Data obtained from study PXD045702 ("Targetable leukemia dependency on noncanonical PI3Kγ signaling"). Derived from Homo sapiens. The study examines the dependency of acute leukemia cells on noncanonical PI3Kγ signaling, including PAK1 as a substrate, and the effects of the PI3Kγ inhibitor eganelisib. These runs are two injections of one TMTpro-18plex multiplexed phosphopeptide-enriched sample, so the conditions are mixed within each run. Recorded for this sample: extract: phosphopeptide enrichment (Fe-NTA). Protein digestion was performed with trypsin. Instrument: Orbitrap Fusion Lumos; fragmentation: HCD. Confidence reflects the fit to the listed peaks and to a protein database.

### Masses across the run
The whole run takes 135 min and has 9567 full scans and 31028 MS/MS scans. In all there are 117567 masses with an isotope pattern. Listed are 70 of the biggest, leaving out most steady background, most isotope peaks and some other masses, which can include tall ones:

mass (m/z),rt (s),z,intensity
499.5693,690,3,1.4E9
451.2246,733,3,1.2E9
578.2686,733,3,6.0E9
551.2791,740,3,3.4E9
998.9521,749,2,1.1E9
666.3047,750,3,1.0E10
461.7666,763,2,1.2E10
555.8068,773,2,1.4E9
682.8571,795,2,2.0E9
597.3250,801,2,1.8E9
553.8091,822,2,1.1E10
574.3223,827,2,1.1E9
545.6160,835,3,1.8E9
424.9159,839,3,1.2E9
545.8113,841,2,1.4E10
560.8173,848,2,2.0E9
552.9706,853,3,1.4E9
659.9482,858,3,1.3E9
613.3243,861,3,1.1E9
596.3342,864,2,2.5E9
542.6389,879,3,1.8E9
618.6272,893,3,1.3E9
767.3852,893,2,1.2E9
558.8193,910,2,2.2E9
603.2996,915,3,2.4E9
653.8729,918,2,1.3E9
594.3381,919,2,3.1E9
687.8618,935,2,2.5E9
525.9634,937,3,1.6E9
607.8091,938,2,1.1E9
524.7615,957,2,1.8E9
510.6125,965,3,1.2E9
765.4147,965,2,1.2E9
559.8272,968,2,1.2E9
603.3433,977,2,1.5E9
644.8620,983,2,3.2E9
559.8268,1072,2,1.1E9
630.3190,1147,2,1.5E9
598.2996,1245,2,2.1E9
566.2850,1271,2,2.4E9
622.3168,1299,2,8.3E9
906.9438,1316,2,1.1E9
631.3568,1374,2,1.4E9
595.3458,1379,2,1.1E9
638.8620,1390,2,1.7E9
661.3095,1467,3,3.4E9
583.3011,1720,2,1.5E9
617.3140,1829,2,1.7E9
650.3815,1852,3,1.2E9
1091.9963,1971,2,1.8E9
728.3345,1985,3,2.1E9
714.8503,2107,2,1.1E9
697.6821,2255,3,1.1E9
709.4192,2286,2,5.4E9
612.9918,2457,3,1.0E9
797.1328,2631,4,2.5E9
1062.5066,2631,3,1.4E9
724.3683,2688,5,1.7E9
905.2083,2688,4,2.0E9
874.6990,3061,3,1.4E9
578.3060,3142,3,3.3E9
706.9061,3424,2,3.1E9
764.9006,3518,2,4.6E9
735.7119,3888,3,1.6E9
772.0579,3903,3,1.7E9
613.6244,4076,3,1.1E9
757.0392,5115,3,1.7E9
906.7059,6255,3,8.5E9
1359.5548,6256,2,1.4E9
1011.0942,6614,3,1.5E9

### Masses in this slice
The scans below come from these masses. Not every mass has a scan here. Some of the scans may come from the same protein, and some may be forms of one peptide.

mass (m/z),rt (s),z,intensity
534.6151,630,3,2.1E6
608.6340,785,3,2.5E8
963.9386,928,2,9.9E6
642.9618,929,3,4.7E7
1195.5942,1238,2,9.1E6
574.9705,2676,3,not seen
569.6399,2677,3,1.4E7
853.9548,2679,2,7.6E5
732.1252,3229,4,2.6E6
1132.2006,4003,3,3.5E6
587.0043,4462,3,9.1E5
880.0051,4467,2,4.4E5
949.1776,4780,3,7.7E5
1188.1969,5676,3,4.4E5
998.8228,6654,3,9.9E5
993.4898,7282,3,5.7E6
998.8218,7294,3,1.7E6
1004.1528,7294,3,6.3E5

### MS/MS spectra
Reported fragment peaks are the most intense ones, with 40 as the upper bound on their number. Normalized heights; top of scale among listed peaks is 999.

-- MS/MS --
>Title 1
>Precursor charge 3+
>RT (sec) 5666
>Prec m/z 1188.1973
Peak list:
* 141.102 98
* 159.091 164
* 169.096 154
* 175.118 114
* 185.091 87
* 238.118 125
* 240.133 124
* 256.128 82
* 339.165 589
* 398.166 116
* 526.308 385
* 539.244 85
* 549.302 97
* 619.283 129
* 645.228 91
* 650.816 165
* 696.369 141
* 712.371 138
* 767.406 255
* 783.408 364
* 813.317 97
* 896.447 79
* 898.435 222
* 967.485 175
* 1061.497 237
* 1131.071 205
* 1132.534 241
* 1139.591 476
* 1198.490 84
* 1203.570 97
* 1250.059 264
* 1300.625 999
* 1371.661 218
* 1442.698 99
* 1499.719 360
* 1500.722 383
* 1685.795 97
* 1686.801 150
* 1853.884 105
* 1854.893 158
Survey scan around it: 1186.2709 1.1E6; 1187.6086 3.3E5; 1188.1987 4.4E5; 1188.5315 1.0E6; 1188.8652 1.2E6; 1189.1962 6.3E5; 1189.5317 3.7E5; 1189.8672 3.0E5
Fragment annotation: y12+ = 1300.625, y4+ = 526.308, y15+ M+1 = 1500.722, y7+ = 783.408, y15+ = 1499.719, y10+ = 1132.534, y9+ = 1061.497, y8+ = 898.435, y13+ = 1371.661, b10-H3PO4+ = 967.485, y12++ = 650.816, immonium W = 159.091, y18+ M+1 = 1854.893, internal AP = 169.096, y16+ M+1 = 1686.801, y6+ = 712.371, internal APS-H2O = 238.118, internal AAP = 240.133, internal PGEN = 398.166, y1+ = 175.118, y18+ = 1853.884, y14+ = 1442.698, internal AP-CO = 141.102, y16+ = 1685.795, y11+ = 1203.570, internal PGENC[Carbamidomethyl]S = 645.228, internal PS = 185.091, b6-H3PO4+ = 539.244, internal APS = 256.128, b9-H3PO4+ = 896.447
Peptide call: [Acetyl]-SAPSAT[Phospho]PIFAPGENC[Carbamidomethyl]SPAWGAAPAAYDAADTHLR (possible) / [Acetyl]-SAPS[Phospho]ATPIFAPGENC[Carbamidomethyl]SPAWGAAPAAYDAADTHLR (unlikely) / [Acetyl]-SAPSATPIFAPGENC[Carbamidomethyl]S[Phospho]PAWGAAPAAYDAADTHLR (unlikely) / [Acetyl]-S[Phospho]APSATPIFAPGENC[Carbamidomethyl]SPAWGAAPAAYDAADTHLR (unlikely)
Localization is not certain.
From: Guanidinoacetate N-methyltransferase (GAMT, Q14353)

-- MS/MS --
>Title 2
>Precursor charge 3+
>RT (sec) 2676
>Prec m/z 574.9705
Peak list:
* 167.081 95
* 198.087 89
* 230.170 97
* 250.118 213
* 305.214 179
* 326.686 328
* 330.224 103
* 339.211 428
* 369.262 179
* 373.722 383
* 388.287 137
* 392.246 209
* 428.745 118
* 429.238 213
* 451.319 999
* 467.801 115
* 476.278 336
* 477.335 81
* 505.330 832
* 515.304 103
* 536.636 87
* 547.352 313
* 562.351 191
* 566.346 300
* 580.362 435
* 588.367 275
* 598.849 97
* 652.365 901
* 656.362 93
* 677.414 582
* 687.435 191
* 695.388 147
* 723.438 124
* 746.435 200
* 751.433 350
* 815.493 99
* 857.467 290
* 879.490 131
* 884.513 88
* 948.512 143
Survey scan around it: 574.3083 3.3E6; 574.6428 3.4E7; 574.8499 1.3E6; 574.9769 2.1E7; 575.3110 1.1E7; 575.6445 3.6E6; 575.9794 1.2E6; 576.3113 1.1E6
Fragment annotation: y1+ = 451.319, b3+ = 652.365, b2+ = 505.330, y3+ = 677.414, y2+ = 580.362, y3++ = 339.211, y4-H3PO4++ = 373.722, b4+ = 751.433, b3-CH4SO+ = 588.367, b1+ = 392.246, y4-H3PO4+ = 746.435, y2-H2O+ = 562.351, b4-CH4SO+ = 687.435, cleaved tag = 305.214, b6-H3PO4+ = 948.512, b5+ = 879.490, a4+ = 723.438, b5-CH4SO+ = 815.493, a2+ = 477.335
Peptide call: [TMTpro]-SIM[Oxidation]VQS[Phospho]PEK[TMTpro] (confident)
From: Bifunctional 3'-5' exonuclease/ATP-dependent helicase WRN (WRN, Q14191)

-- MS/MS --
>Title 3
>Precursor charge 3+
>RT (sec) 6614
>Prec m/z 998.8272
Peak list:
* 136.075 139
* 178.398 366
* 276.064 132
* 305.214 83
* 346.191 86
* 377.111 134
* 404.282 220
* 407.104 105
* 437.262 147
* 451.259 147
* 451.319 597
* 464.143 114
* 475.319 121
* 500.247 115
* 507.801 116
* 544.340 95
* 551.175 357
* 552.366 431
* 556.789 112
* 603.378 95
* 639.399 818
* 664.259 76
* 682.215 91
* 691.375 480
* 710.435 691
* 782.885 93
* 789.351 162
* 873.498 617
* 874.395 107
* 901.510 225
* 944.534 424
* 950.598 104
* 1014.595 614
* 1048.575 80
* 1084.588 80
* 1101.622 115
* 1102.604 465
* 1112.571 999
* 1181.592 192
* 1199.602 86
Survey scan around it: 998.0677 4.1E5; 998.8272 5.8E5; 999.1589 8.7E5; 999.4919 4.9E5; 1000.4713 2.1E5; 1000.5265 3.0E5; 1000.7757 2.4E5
Fragment annotation: b7+ = 1112.571, y3+ = 639.399, y4+ = 710.435, y5+ = 873.498, b7-H3PO4+ = 1014.595, y1+ = 451.319, b4-H3PO4+ = 691.375, y8+ = 1102.604, y2+ = 552.366, y6+ = 944.534, b6-H3PO4+ = 901.510, b1+ = 404.282, b8-H2O+ = 1181.592, b4+ = 789.351, immonium Y = 136.075, internal TC[Carbamidomethyl]D = 377.111, internal C[Carbamidomethyl]D = 276.064, b2+ = 475.319, b8-H3PO4+ = 1101.622, internal STC[Carbamidomethyl]D = 464.143, internal C[Carbamidomethyl]DM = 407.104, b3-H3PO4+ = 544.340, b8+ = 1199.602, cleaved tag = 305.214, b7-CH4SO+ = 1048.575, y8-H2O+ = 1084.588
Peptide call: [TMTpro]-VAS[Phospho]M[Oxidation]PLISSTC[Carbamidomethyl]DMVSAAYASTK[TMTpro] (confident)
From: Perilipin-3 (PLIN3, O60664)

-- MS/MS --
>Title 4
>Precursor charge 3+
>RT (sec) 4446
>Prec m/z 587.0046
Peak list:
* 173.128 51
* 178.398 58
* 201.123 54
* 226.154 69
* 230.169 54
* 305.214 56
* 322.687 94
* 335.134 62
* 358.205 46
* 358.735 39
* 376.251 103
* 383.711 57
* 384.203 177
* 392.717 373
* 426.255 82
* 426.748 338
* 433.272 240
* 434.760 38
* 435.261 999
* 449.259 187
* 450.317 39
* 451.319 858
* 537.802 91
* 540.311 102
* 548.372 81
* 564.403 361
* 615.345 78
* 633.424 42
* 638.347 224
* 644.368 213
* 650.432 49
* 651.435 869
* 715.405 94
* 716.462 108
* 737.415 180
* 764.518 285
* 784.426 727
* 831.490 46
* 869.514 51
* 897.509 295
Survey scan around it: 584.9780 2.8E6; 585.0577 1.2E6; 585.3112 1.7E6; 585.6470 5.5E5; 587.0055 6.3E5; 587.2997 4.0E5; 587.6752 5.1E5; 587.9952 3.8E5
Fragment annotation: y3+ = 651.435, y1+ = 451.319, b6-H3PO4+ = 784.426, y2+ = 564.403, b7-H3PO4+ = 897.509, y4+ = 764.518, b2+ = 433.272, b4+ = 644.368, b1+ = 376.251, b5+ = 715.405, y8++ = 615.345, cleaved tag = 305.214, internal IS = 201.123, internal IS-CO = 173.128, y3-H2O+ = 633.424
Peptide call: [TMTpro]-AGPNAS[Phospho]IISLK[TMTpro] (confident)
From: RNA cytidine acetyltransferase (NAT10, Q9H0A0)

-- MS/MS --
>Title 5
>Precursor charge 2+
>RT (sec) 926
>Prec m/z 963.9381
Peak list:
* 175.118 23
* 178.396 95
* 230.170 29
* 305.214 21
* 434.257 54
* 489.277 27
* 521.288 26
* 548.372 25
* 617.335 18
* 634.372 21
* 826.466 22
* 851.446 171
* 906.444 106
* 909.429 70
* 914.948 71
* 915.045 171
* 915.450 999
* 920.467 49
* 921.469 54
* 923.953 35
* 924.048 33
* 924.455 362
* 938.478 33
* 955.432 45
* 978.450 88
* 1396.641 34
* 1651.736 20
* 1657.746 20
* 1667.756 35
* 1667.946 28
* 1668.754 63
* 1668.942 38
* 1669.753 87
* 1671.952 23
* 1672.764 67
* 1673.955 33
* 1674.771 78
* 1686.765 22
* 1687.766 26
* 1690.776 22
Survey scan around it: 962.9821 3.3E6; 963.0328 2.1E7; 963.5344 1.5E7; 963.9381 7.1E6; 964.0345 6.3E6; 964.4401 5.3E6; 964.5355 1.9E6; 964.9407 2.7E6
Fragment annotation: y7+ = 851.446, b6-H3PO4+ = 978.450, parent-H3PO4++ = 914.948, b5+ = 909.429, b1+ = 434.257, y8-H3PO4+ M+1 = 921.469, y8-H3PO4+ = 920.467, parent-NH3++ = 955.432, y4+ = 489.277, b2+ = 521.288, y1+ = 175.118, cleaved tag = 305.214, b3+ = 634.372, y5+ = 617.335
Peptide call: [TMTpro]-ESLC[Carbamidomethyl]DS[Phospho]PHQNLSR (confident)
From: U2 snRNP-associated SURP motif-containing protein (U2SURP, O15042)

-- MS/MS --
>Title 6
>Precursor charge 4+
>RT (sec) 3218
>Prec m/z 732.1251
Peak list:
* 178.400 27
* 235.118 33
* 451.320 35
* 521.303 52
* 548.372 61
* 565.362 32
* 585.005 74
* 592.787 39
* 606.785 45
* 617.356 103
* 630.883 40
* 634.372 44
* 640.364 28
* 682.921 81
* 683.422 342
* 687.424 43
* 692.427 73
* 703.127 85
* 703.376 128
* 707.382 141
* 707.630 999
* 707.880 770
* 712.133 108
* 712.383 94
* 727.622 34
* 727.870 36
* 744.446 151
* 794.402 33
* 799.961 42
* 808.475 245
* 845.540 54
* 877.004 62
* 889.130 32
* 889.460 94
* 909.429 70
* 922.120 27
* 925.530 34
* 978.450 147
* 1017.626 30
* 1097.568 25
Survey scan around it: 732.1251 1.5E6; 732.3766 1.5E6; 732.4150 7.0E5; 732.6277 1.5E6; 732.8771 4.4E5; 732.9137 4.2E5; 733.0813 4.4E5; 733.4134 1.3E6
Fragment annotation: parent-H3PO4++++ = 707.630, parent-H3PO4++++ M+1 = 707.880, y11++ = 808.475, y10++ = 744.446, b6-H3PO4+ = 978.450, y13+++ = 617.356, y12+++ = 585.005, b5+ = 909.429, y12++ = 877.004, b8-H3PO4++ = 606.785, b3+ = 634.372, y9++ = 687.424, y11-NH3++ = 799.961, y8++ = 630.883, parent-NH3++++ = 727.870, y1+ = 451.320, parent-H2O++++ = 727.622, y13++ = 925.530, b4+ = 794.402, internal PH = 235.118, y2+ = 565.362, y6+ = 1017.626, y16-H3PO4++ = 1097.568
Peptide call: [TMTpro]-ESLC[Carbamidomethyl]DS[Phospho]PHQNLSRPLLENK[TMTpro] (confident)
From: U2 snRNP-associated SURP motif-containing protein (U2SURP, O15042)

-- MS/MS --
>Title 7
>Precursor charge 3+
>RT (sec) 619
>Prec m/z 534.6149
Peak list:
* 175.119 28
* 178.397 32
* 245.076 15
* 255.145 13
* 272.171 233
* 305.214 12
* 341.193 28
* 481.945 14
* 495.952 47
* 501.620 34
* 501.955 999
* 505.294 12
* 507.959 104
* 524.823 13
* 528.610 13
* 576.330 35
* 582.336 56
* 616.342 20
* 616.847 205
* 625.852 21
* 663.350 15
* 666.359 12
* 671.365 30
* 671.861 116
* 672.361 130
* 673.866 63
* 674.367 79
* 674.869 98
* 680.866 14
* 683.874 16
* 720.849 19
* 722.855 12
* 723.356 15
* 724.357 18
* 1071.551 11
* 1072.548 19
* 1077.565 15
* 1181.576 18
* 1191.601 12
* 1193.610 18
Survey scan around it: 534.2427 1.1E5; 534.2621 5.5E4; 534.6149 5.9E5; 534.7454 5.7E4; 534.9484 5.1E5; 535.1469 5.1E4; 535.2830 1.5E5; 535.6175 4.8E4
Fragment annotation: parent-H3PO4+++ = 501.955, y2+ = 272.171, b6-H3PO4++ = 616.847, b5++ = 582.336, y3-H3PO4+ = 341.193, y1+ = 175.119, b3+ = 616.342, b4++ = 524.823, parent-H2O+++ = 528.610, y2-NH3+ = 255.145, cleaved tag = 305.214
Peptide call: [TMTpro]-SSHK[TMTpro]DS[Phospho]PR (confident)
From: U2 snRNP-associated SURP motif-containing protein (U2SURP, O15042)

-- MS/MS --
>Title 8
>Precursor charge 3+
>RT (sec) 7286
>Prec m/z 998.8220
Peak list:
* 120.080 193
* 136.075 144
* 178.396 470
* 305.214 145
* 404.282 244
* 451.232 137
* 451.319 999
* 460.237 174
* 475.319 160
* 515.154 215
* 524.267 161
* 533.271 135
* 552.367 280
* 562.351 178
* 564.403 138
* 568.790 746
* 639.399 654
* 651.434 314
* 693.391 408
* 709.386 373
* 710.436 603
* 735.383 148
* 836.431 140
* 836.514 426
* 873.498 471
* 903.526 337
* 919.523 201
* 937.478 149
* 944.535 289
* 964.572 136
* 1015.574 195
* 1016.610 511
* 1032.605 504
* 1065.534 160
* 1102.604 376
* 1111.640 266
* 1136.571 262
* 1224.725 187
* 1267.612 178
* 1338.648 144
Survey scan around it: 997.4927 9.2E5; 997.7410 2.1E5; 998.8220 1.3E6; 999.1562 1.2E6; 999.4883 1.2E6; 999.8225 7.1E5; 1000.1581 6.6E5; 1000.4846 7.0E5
Fragment annotation: y1+ = 451.319, y3+ = 639.399, y4+ = 710.436, b7+ = 1032.605, y5+ = 873.498, y8+ = 1102.604, b4+ = 709.386, y6+ = 944.535, y2+ = 552.367, b1+ = 404.282, b6+ = 919.523, y7+ = 1015.574, b3+ = 562.351, b2+ = 475.319, cleaved tag = 305.214, immonium Y = 136.075
Peptide call: [TMTpro]-VASM[Oxidation]PLISS[Phospho]TC[Carbamidomethyl]DMVSAAYASTK[TMTpro] (possible) / [TMTpro]-VASMPLISS[Phospho]TC[Carbamidomethyl]DM[Oxidation]VSAAYASTK[TMTpro] (unlikely) / [TMTpro]-VASM[Oxidation]PLIS[Phospho]STC[Carbamidomethyl]DMVSAAYASTK[TMTpro] (unlikely) / [TMTpro]-VASM[Oxidation]PLISST[Phospho]C[Carbamidomethyl]DMVSAAYASTK[TMTpro] (unlikely)
Localization is not certain.
From: Perilipin-3 (PLIN3, O60664)

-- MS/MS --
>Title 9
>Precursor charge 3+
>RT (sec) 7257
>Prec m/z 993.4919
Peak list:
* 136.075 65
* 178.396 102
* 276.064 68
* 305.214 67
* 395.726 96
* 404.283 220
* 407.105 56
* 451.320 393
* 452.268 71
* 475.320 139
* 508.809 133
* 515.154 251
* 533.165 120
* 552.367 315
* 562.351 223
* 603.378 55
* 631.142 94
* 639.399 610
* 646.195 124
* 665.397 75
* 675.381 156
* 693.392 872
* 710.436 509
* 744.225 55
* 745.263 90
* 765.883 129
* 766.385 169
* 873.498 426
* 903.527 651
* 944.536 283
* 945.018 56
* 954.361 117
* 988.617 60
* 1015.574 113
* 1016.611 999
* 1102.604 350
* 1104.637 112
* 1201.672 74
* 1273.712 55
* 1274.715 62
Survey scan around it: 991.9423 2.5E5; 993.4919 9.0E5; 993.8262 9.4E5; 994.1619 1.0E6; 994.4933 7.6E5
Compared with scan 3, this peptide measures about 16.01 Da lighter. The peaks in common include scan 3's b2+, y1+, y2+, y3+, y4+, y5+, y6+ and y8+.
Fragment annotation: b7+ = 1016.611, b4+ = 693.392, b6+ = 903.527, y3+ = 639.399, y4+ = 710.436, y5+ = 873.498, y1+ = 451.320, y8+ = 1102.604, y2+ = 552.367, y6+ = 944.536, b3+ = 562.351, b1+ = 404.283, b4-H2O+ = 675.381, b2+ = 475.320, y7+ = 1015.574, a4+ = 665.397, y9+ = 1201.672, internal C[Carbamidomethyl]D = 276.064, cleaved tag = 305.214, immonium Y = 136.075, b10-H3PO4+ M+1 = 1274.715, a7+ = 988.617, internal C[Carbamidomethyl]DM = 407.105, b10-H3PO4+ = 1273.712
Peptide call: [TMTpro]-VASMPLISS[Phospho]TC[Carbamidomethyl]DMVSAAYASTK[TMTpro] (possible) / [TMTpro]-VASMPLIS[Phospho]STC[Carbamidomethyl]DMVSAAYASTK[TMTpro] (unlikely) / [TMTpro]-VASMPLISST[Phospho]C[Carbamidomethyl]DMVSAAYASTK[TMTpro] (unlikely)
Localization is not certain.
From: Perilipin-3 (PLIN3, O60664)

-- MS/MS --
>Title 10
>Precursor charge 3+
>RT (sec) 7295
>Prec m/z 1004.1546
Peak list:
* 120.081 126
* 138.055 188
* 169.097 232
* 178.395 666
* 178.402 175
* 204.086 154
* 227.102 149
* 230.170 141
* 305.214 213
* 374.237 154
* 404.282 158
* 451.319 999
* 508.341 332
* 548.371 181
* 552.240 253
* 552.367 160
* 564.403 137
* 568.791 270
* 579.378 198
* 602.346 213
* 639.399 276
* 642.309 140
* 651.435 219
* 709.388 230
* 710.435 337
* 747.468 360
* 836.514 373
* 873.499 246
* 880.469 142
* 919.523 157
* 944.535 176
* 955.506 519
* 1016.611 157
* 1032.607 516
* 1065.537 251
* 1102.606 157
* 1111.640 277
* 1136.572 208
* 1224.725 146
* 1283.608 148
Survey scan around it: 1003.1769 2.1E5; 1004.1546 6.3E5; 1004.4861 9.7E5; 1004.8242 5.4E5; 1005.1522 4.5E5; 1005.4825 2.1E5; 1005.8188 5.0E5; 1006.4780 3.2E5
Against scan 3, this peptide measures about 15.98 Da heavier. The peaks in common include that scan's b1+, y1+, y2+, y3+, y4+, y5+, y6+ and y8+.
Fragment annotation: y1+ = 451.319, b7+ = 1032.607, y4+ = 710.435, y3+ = 639.399, y5+ = 873.499, b4+ = 709.388, cleaved tag = 305.214, y6+ = 944.535, y2+ = 552.367, b1+ = 404.282, b6+ = 919.523, y8+ = 1102.606
Peptide call: [TMTpro]-VASM[Oxidation]PLISS[Phospho]TC[Carbamidomethyl]DM[Oxidation]VSAAYASTK[TMTpro] (possible) / [TMTpro]-VASM[Oxidation]PLIS[Phospho]STC[Carbamidomethyl]DM[Oxidation]VSAAYASTK[TMTpro] (unlikely) / [TMTpro]-VASM[Oxidation]PLISST[Phospho]C[Carbamidomethyl]DM[Oxidation]VSAAYASTK[TMTpro] (unlikely)
Localization is not certain.
From: Perilipin-3 (PLIN3, O60664)

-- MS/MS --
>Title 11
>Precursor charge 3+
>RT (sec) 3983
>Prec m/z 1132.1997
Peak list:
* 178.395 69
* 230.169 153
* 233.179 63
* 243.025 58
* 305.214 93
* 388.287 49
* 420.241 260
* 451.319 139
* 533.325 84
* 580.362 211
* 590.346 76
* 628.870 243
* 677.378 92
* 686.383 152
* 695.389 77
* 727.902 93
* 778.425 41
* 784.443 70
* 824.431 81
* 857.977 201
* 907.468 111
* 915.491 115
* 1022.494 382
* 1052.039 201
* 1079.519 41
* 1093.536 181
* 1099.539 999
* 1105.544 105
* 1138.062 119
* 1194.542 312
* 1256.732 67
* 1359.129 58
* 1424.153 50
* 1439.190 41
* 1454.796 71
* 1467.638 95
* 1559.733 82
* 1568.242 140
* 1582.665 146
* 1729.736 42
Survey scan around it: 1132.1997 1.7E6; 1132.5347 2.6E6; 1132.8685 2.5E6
Fragment annotation: parent-H3PO4+++ = 1099.539, b7+ = 1022.494, b9+ = 1194.542, b1+ = 420.241, y5++ = 628.870, y2+ = 580.362, y13-H3PO4++ = 1052.039, y9-H3PO4++ = 857.977, y6++ = 686.383, b13+ = 1582.665, y1+ = 451.319, y15-H3PO4++ = 1138.062, y10-H3PO4++ = 915.491, b6+ = 907.468, b12+ = 1467.638, y7-H3PO4++ = 727.902, cleaved tag = 305.214, b4+ = 677.378, b2+ = 533.325, y4+ = 824.431, y3+ = 695.389, b3+ = 590.346, y7-H3PO4+ = 1454.796, y8-H3PO4++ = 784.443, y5+ = 1256.732, b20-H3PO4++ = 1359.129, b14+ = 1729.736, b8+ = 1079.519, b5+ = 778.425, y21-H3PO4++ = 1439.190
Peptide call: [TMTpro]-DLGSTEDGDGTDDFLT[Phospho]DK[TMTpro]EDEK[TMTpro] (confident)
From: Surfeit locus protein 2 (SURF2, Q15527)

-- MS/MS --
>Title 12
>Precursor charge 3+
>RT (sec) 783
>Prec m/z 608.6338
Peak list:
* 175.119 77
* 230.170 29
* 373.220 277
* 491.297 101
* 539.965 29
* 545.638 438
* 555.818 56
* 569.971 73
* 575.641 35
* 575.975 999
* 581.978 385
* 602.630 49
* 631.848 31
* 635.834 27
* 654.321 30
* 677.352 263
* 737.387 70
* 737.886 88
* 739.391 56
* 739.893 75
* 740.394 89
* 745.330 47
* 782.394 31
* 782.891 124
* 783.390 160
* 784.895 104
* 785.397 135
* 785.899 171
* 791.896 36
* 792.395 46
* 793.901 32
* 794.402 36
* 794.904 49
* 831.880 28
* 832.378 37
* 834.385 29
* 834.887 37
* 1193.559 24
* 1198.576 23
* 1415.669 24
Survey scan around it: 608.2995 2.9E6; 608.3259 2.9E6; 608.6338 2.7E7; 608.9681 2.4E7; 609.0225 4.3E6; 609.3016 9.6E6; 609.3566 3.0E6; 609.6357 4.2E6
Fragment annotation: parent-H3PO4+++ = 575.975, y3+ = 373.220, b6-H3PO4++ = 677.352, b3++ = 491.297, y1+ = 175.119, b4++ = 555.818, parent-H2O+++ = 602.630, y6-H3PO4+ = 745.330, b5++ = 635.834
Peptide call: [TMTpro]-EK[TMTpro]DEC[Carbamidomethyl]T[Phospho]PTR (confident)
From: U2 snRNP-associated SURP motif-containing protein (U2SURP, O15042)

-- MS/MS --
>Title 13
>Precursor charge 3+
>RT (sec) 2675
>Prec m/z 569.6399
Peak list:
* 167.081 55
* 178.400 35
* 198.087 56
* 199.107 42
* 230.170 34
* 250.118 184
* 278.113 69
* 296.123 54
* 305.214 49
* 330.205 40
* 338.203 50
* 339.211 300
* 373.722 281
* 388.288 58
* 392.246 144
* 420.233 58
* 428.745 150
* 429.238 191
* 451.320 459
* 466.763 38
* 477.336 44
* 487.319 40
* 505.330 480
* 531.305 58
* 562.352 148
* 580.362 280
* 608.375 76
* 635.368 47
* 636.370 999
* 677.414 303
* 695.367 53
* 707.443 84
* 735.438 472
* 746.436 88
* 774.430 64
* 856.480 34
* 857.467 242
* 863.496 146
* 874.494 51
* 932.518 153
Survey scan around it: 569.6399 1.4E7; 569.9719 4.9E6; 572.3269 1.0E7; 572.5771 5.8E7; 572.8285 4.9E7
Against scan 2, the neutral mass is about 15.99 Da lighter. The peaks in common include that scan's b1+, b2+, y1+, y2+, y3+ and y3++. Shifted by that mass: scan 2's b3+ to 636.370, b4+ to 735.438, b5+ to 863.496.
Fragment annotation: b3+ = 636.370, b2+ = 505.330, b4+ = 735.438, y1+ = 451.320, y3+ = 677.414, y3++ = 339.211, y4-H3PO4++ = 373.722, y2+ = 580.362, b6-H3PO4+ = 932.518, y2-H2O+ = 562.352, b5+ = 863.496, b1+ = 392.246, y4-H3PO4+ = 746.436, a4+ = 707.443, a3+ = 608.375, y5-H3PO4+ = 874.494, cleaved tag = 305.214, a2+ = 477.336, y3-H2O++ = 330.205, b2-H2O+ = 487.319
Peptide call: [TMTpro]-SIMVQS[Phospho]PEK[TMTpro] (confident)
From: Bifunctional 3'-5' exonuclease/ATP-dependent helicase WRN (WRN, Q14191)

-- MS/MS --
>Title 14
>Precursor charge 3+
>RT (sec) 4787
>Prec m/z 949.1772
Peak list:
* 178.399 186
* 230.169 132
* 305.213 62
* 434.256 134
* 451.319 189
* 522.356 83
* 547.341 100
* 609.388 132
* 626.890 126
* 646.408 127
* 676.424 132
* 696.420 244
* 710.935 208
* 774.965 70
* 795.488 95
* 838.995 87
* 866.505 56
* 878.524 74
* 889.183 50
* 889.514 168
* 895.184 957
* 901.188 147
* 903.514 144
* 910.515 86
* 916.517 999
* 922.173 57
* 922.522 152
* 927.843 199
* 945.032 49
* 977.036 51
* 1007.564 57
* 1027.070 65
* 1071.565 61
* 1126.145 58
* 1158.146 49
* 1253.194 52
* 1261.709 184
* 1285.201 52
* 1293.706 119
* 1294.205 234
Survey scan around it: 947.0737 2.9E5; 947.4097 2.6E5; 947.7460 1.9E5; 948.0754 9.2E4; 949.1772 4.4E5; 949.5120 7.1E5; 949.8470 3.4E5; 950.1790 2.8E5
Fragment annotation: parent-H3PO4+++ = 916.517, y4+ = 696.420, b8-H3PO4++ = 710.935, parent-CH4SO+++ = 927.843, y1+ = 451.319, b12-H3PO4++ = 903.514, b1+ = 434.256, y3+ = 609.388, b7++ = 676.424, b3+ = 646.408, b6++ = 626.890, b2+ = 547.341, y5+ = 795.488, b11-H3PO4++ = 838.995, y2+ = 522.356, y6-CH4SO+ = 878.524, b10-H3PO4++ = 774.965, cleaved tag = 305.213, y7+ = 1071.565, y7-CH4SO+ = 1007.564, b13-H3PO4++ = 977.036
Peptide call: [TMTpro]-ELVSSK[TMTpro]VS[Phospho]GAQEM[Oxidation]VSSAK[TMTpro] (confident)
From: Perilipin-3 (PLIN3, O60664)

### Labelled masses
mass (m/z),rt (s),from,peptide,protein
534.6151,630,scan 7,[TMTpro]-SSHK[TMTpro]DS[Phospho]PR,U2SURP
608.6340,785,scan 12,[TMTpro]-EK[TMTpro]DEC[Carbamidomethyl]T[Phospho]PTR,U2SURP
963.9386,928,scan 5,[TMTpro]-ESLC[Carbamidomethyl]DS[Phospho]PHQNLSR,U2SURP
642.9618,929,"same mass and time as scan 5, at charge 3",[TMTpro]-ESLC[Carbamidomethyl]DS[Phospho]PHQNLSR,U2SURP
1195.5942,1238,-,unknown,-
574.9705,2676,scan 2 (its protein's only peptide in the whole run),[TMTpro]-SIM[Oxidation]VQS[Phospho]PEK[TMTpro],WRN (rests on one peptide)
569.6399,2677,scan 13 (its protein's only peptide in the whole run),[TMTpro]-SIMVQS[Phospho]PEK[TMTpro],WRN (rests on one peptide)
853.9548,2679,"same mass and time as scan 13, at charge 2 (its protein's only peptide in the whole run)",[TMTpro]-SIMVQS[Phospho]PEK[TMTpro],WRN (rests on one peptide)
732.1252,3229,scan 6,[TMTpro]-ESLC[Carbamidomethyl]DS[Phospho]PHQNLSRPLLENK[TMTpro],U2SURP
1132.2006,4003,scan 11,[TMTpro]-DLGSTEDGDGTDDFLT[Phospho]DK[TMTpro]EDEK[TMTpro],SURF2
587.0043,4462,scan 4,[TMTpro]-AGPNAS[Phospho]IISLK[TMTpro],NAT10
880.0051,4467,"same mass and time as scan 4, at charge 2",[TMTpro]-AGPNAS[Phospho]IISLK[TMTpro],NAT10
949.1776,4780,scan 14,[TMTpro]-ELVSSK[TMTpro]VS[Phospho]GAQEM[Oxidation]VSSAK[TMTpro],PLIN3
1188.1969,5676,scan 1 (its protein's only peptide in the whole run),[Acetyl]-SAPSAT[Phospho]PIFAPGENC[Carbamidomethyl]SPAWGAAPAAYDAADTHLR (site uncertain),GAMT (rests on one peptide)
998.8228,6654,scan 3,[TMTpro]-VAS[Phospho]M[Oxidation]PLISSTC[Carbamidomethyl]DMVSAAYASTK[TMTpro],PLIN3
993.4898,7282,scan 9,[TMTpro]-VASMPLISS[Phospho]TC[Carbamidomethyl]DMVSAAYASTK[TMTpro] (site uncertain),PLIN3
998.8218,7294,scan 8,[TMTpro]-VASM[Oxidation]PLISS[Phospho]TC[Carbamidomethyl]DMVSAAYASTK[TMTpro] (site uncertain),PLIN3
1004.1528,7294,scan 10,[TMTpro]-VASM[Oxidation]PLISS[Phospho]TC[Carbamidomethyl]DM[Oxidation]VSAAYASTK[TMTpro] (site uncertain),PLIN3

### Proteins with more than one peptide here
- Scans 3, 8, 9, 10 and 14: 2 peptides of Perilipin-3 (PLIN3, O60664). These scans cover residues 29-50 and 123-140 of its 434 residues.
- Scans 5, 6, 7 and 12: 4 peptides of U2 snRNP-associated SURP motif-containing protein (U2SURP, O15042). These scans cover residues 62-80, 914-922 and 969-976 of its 1029 residues.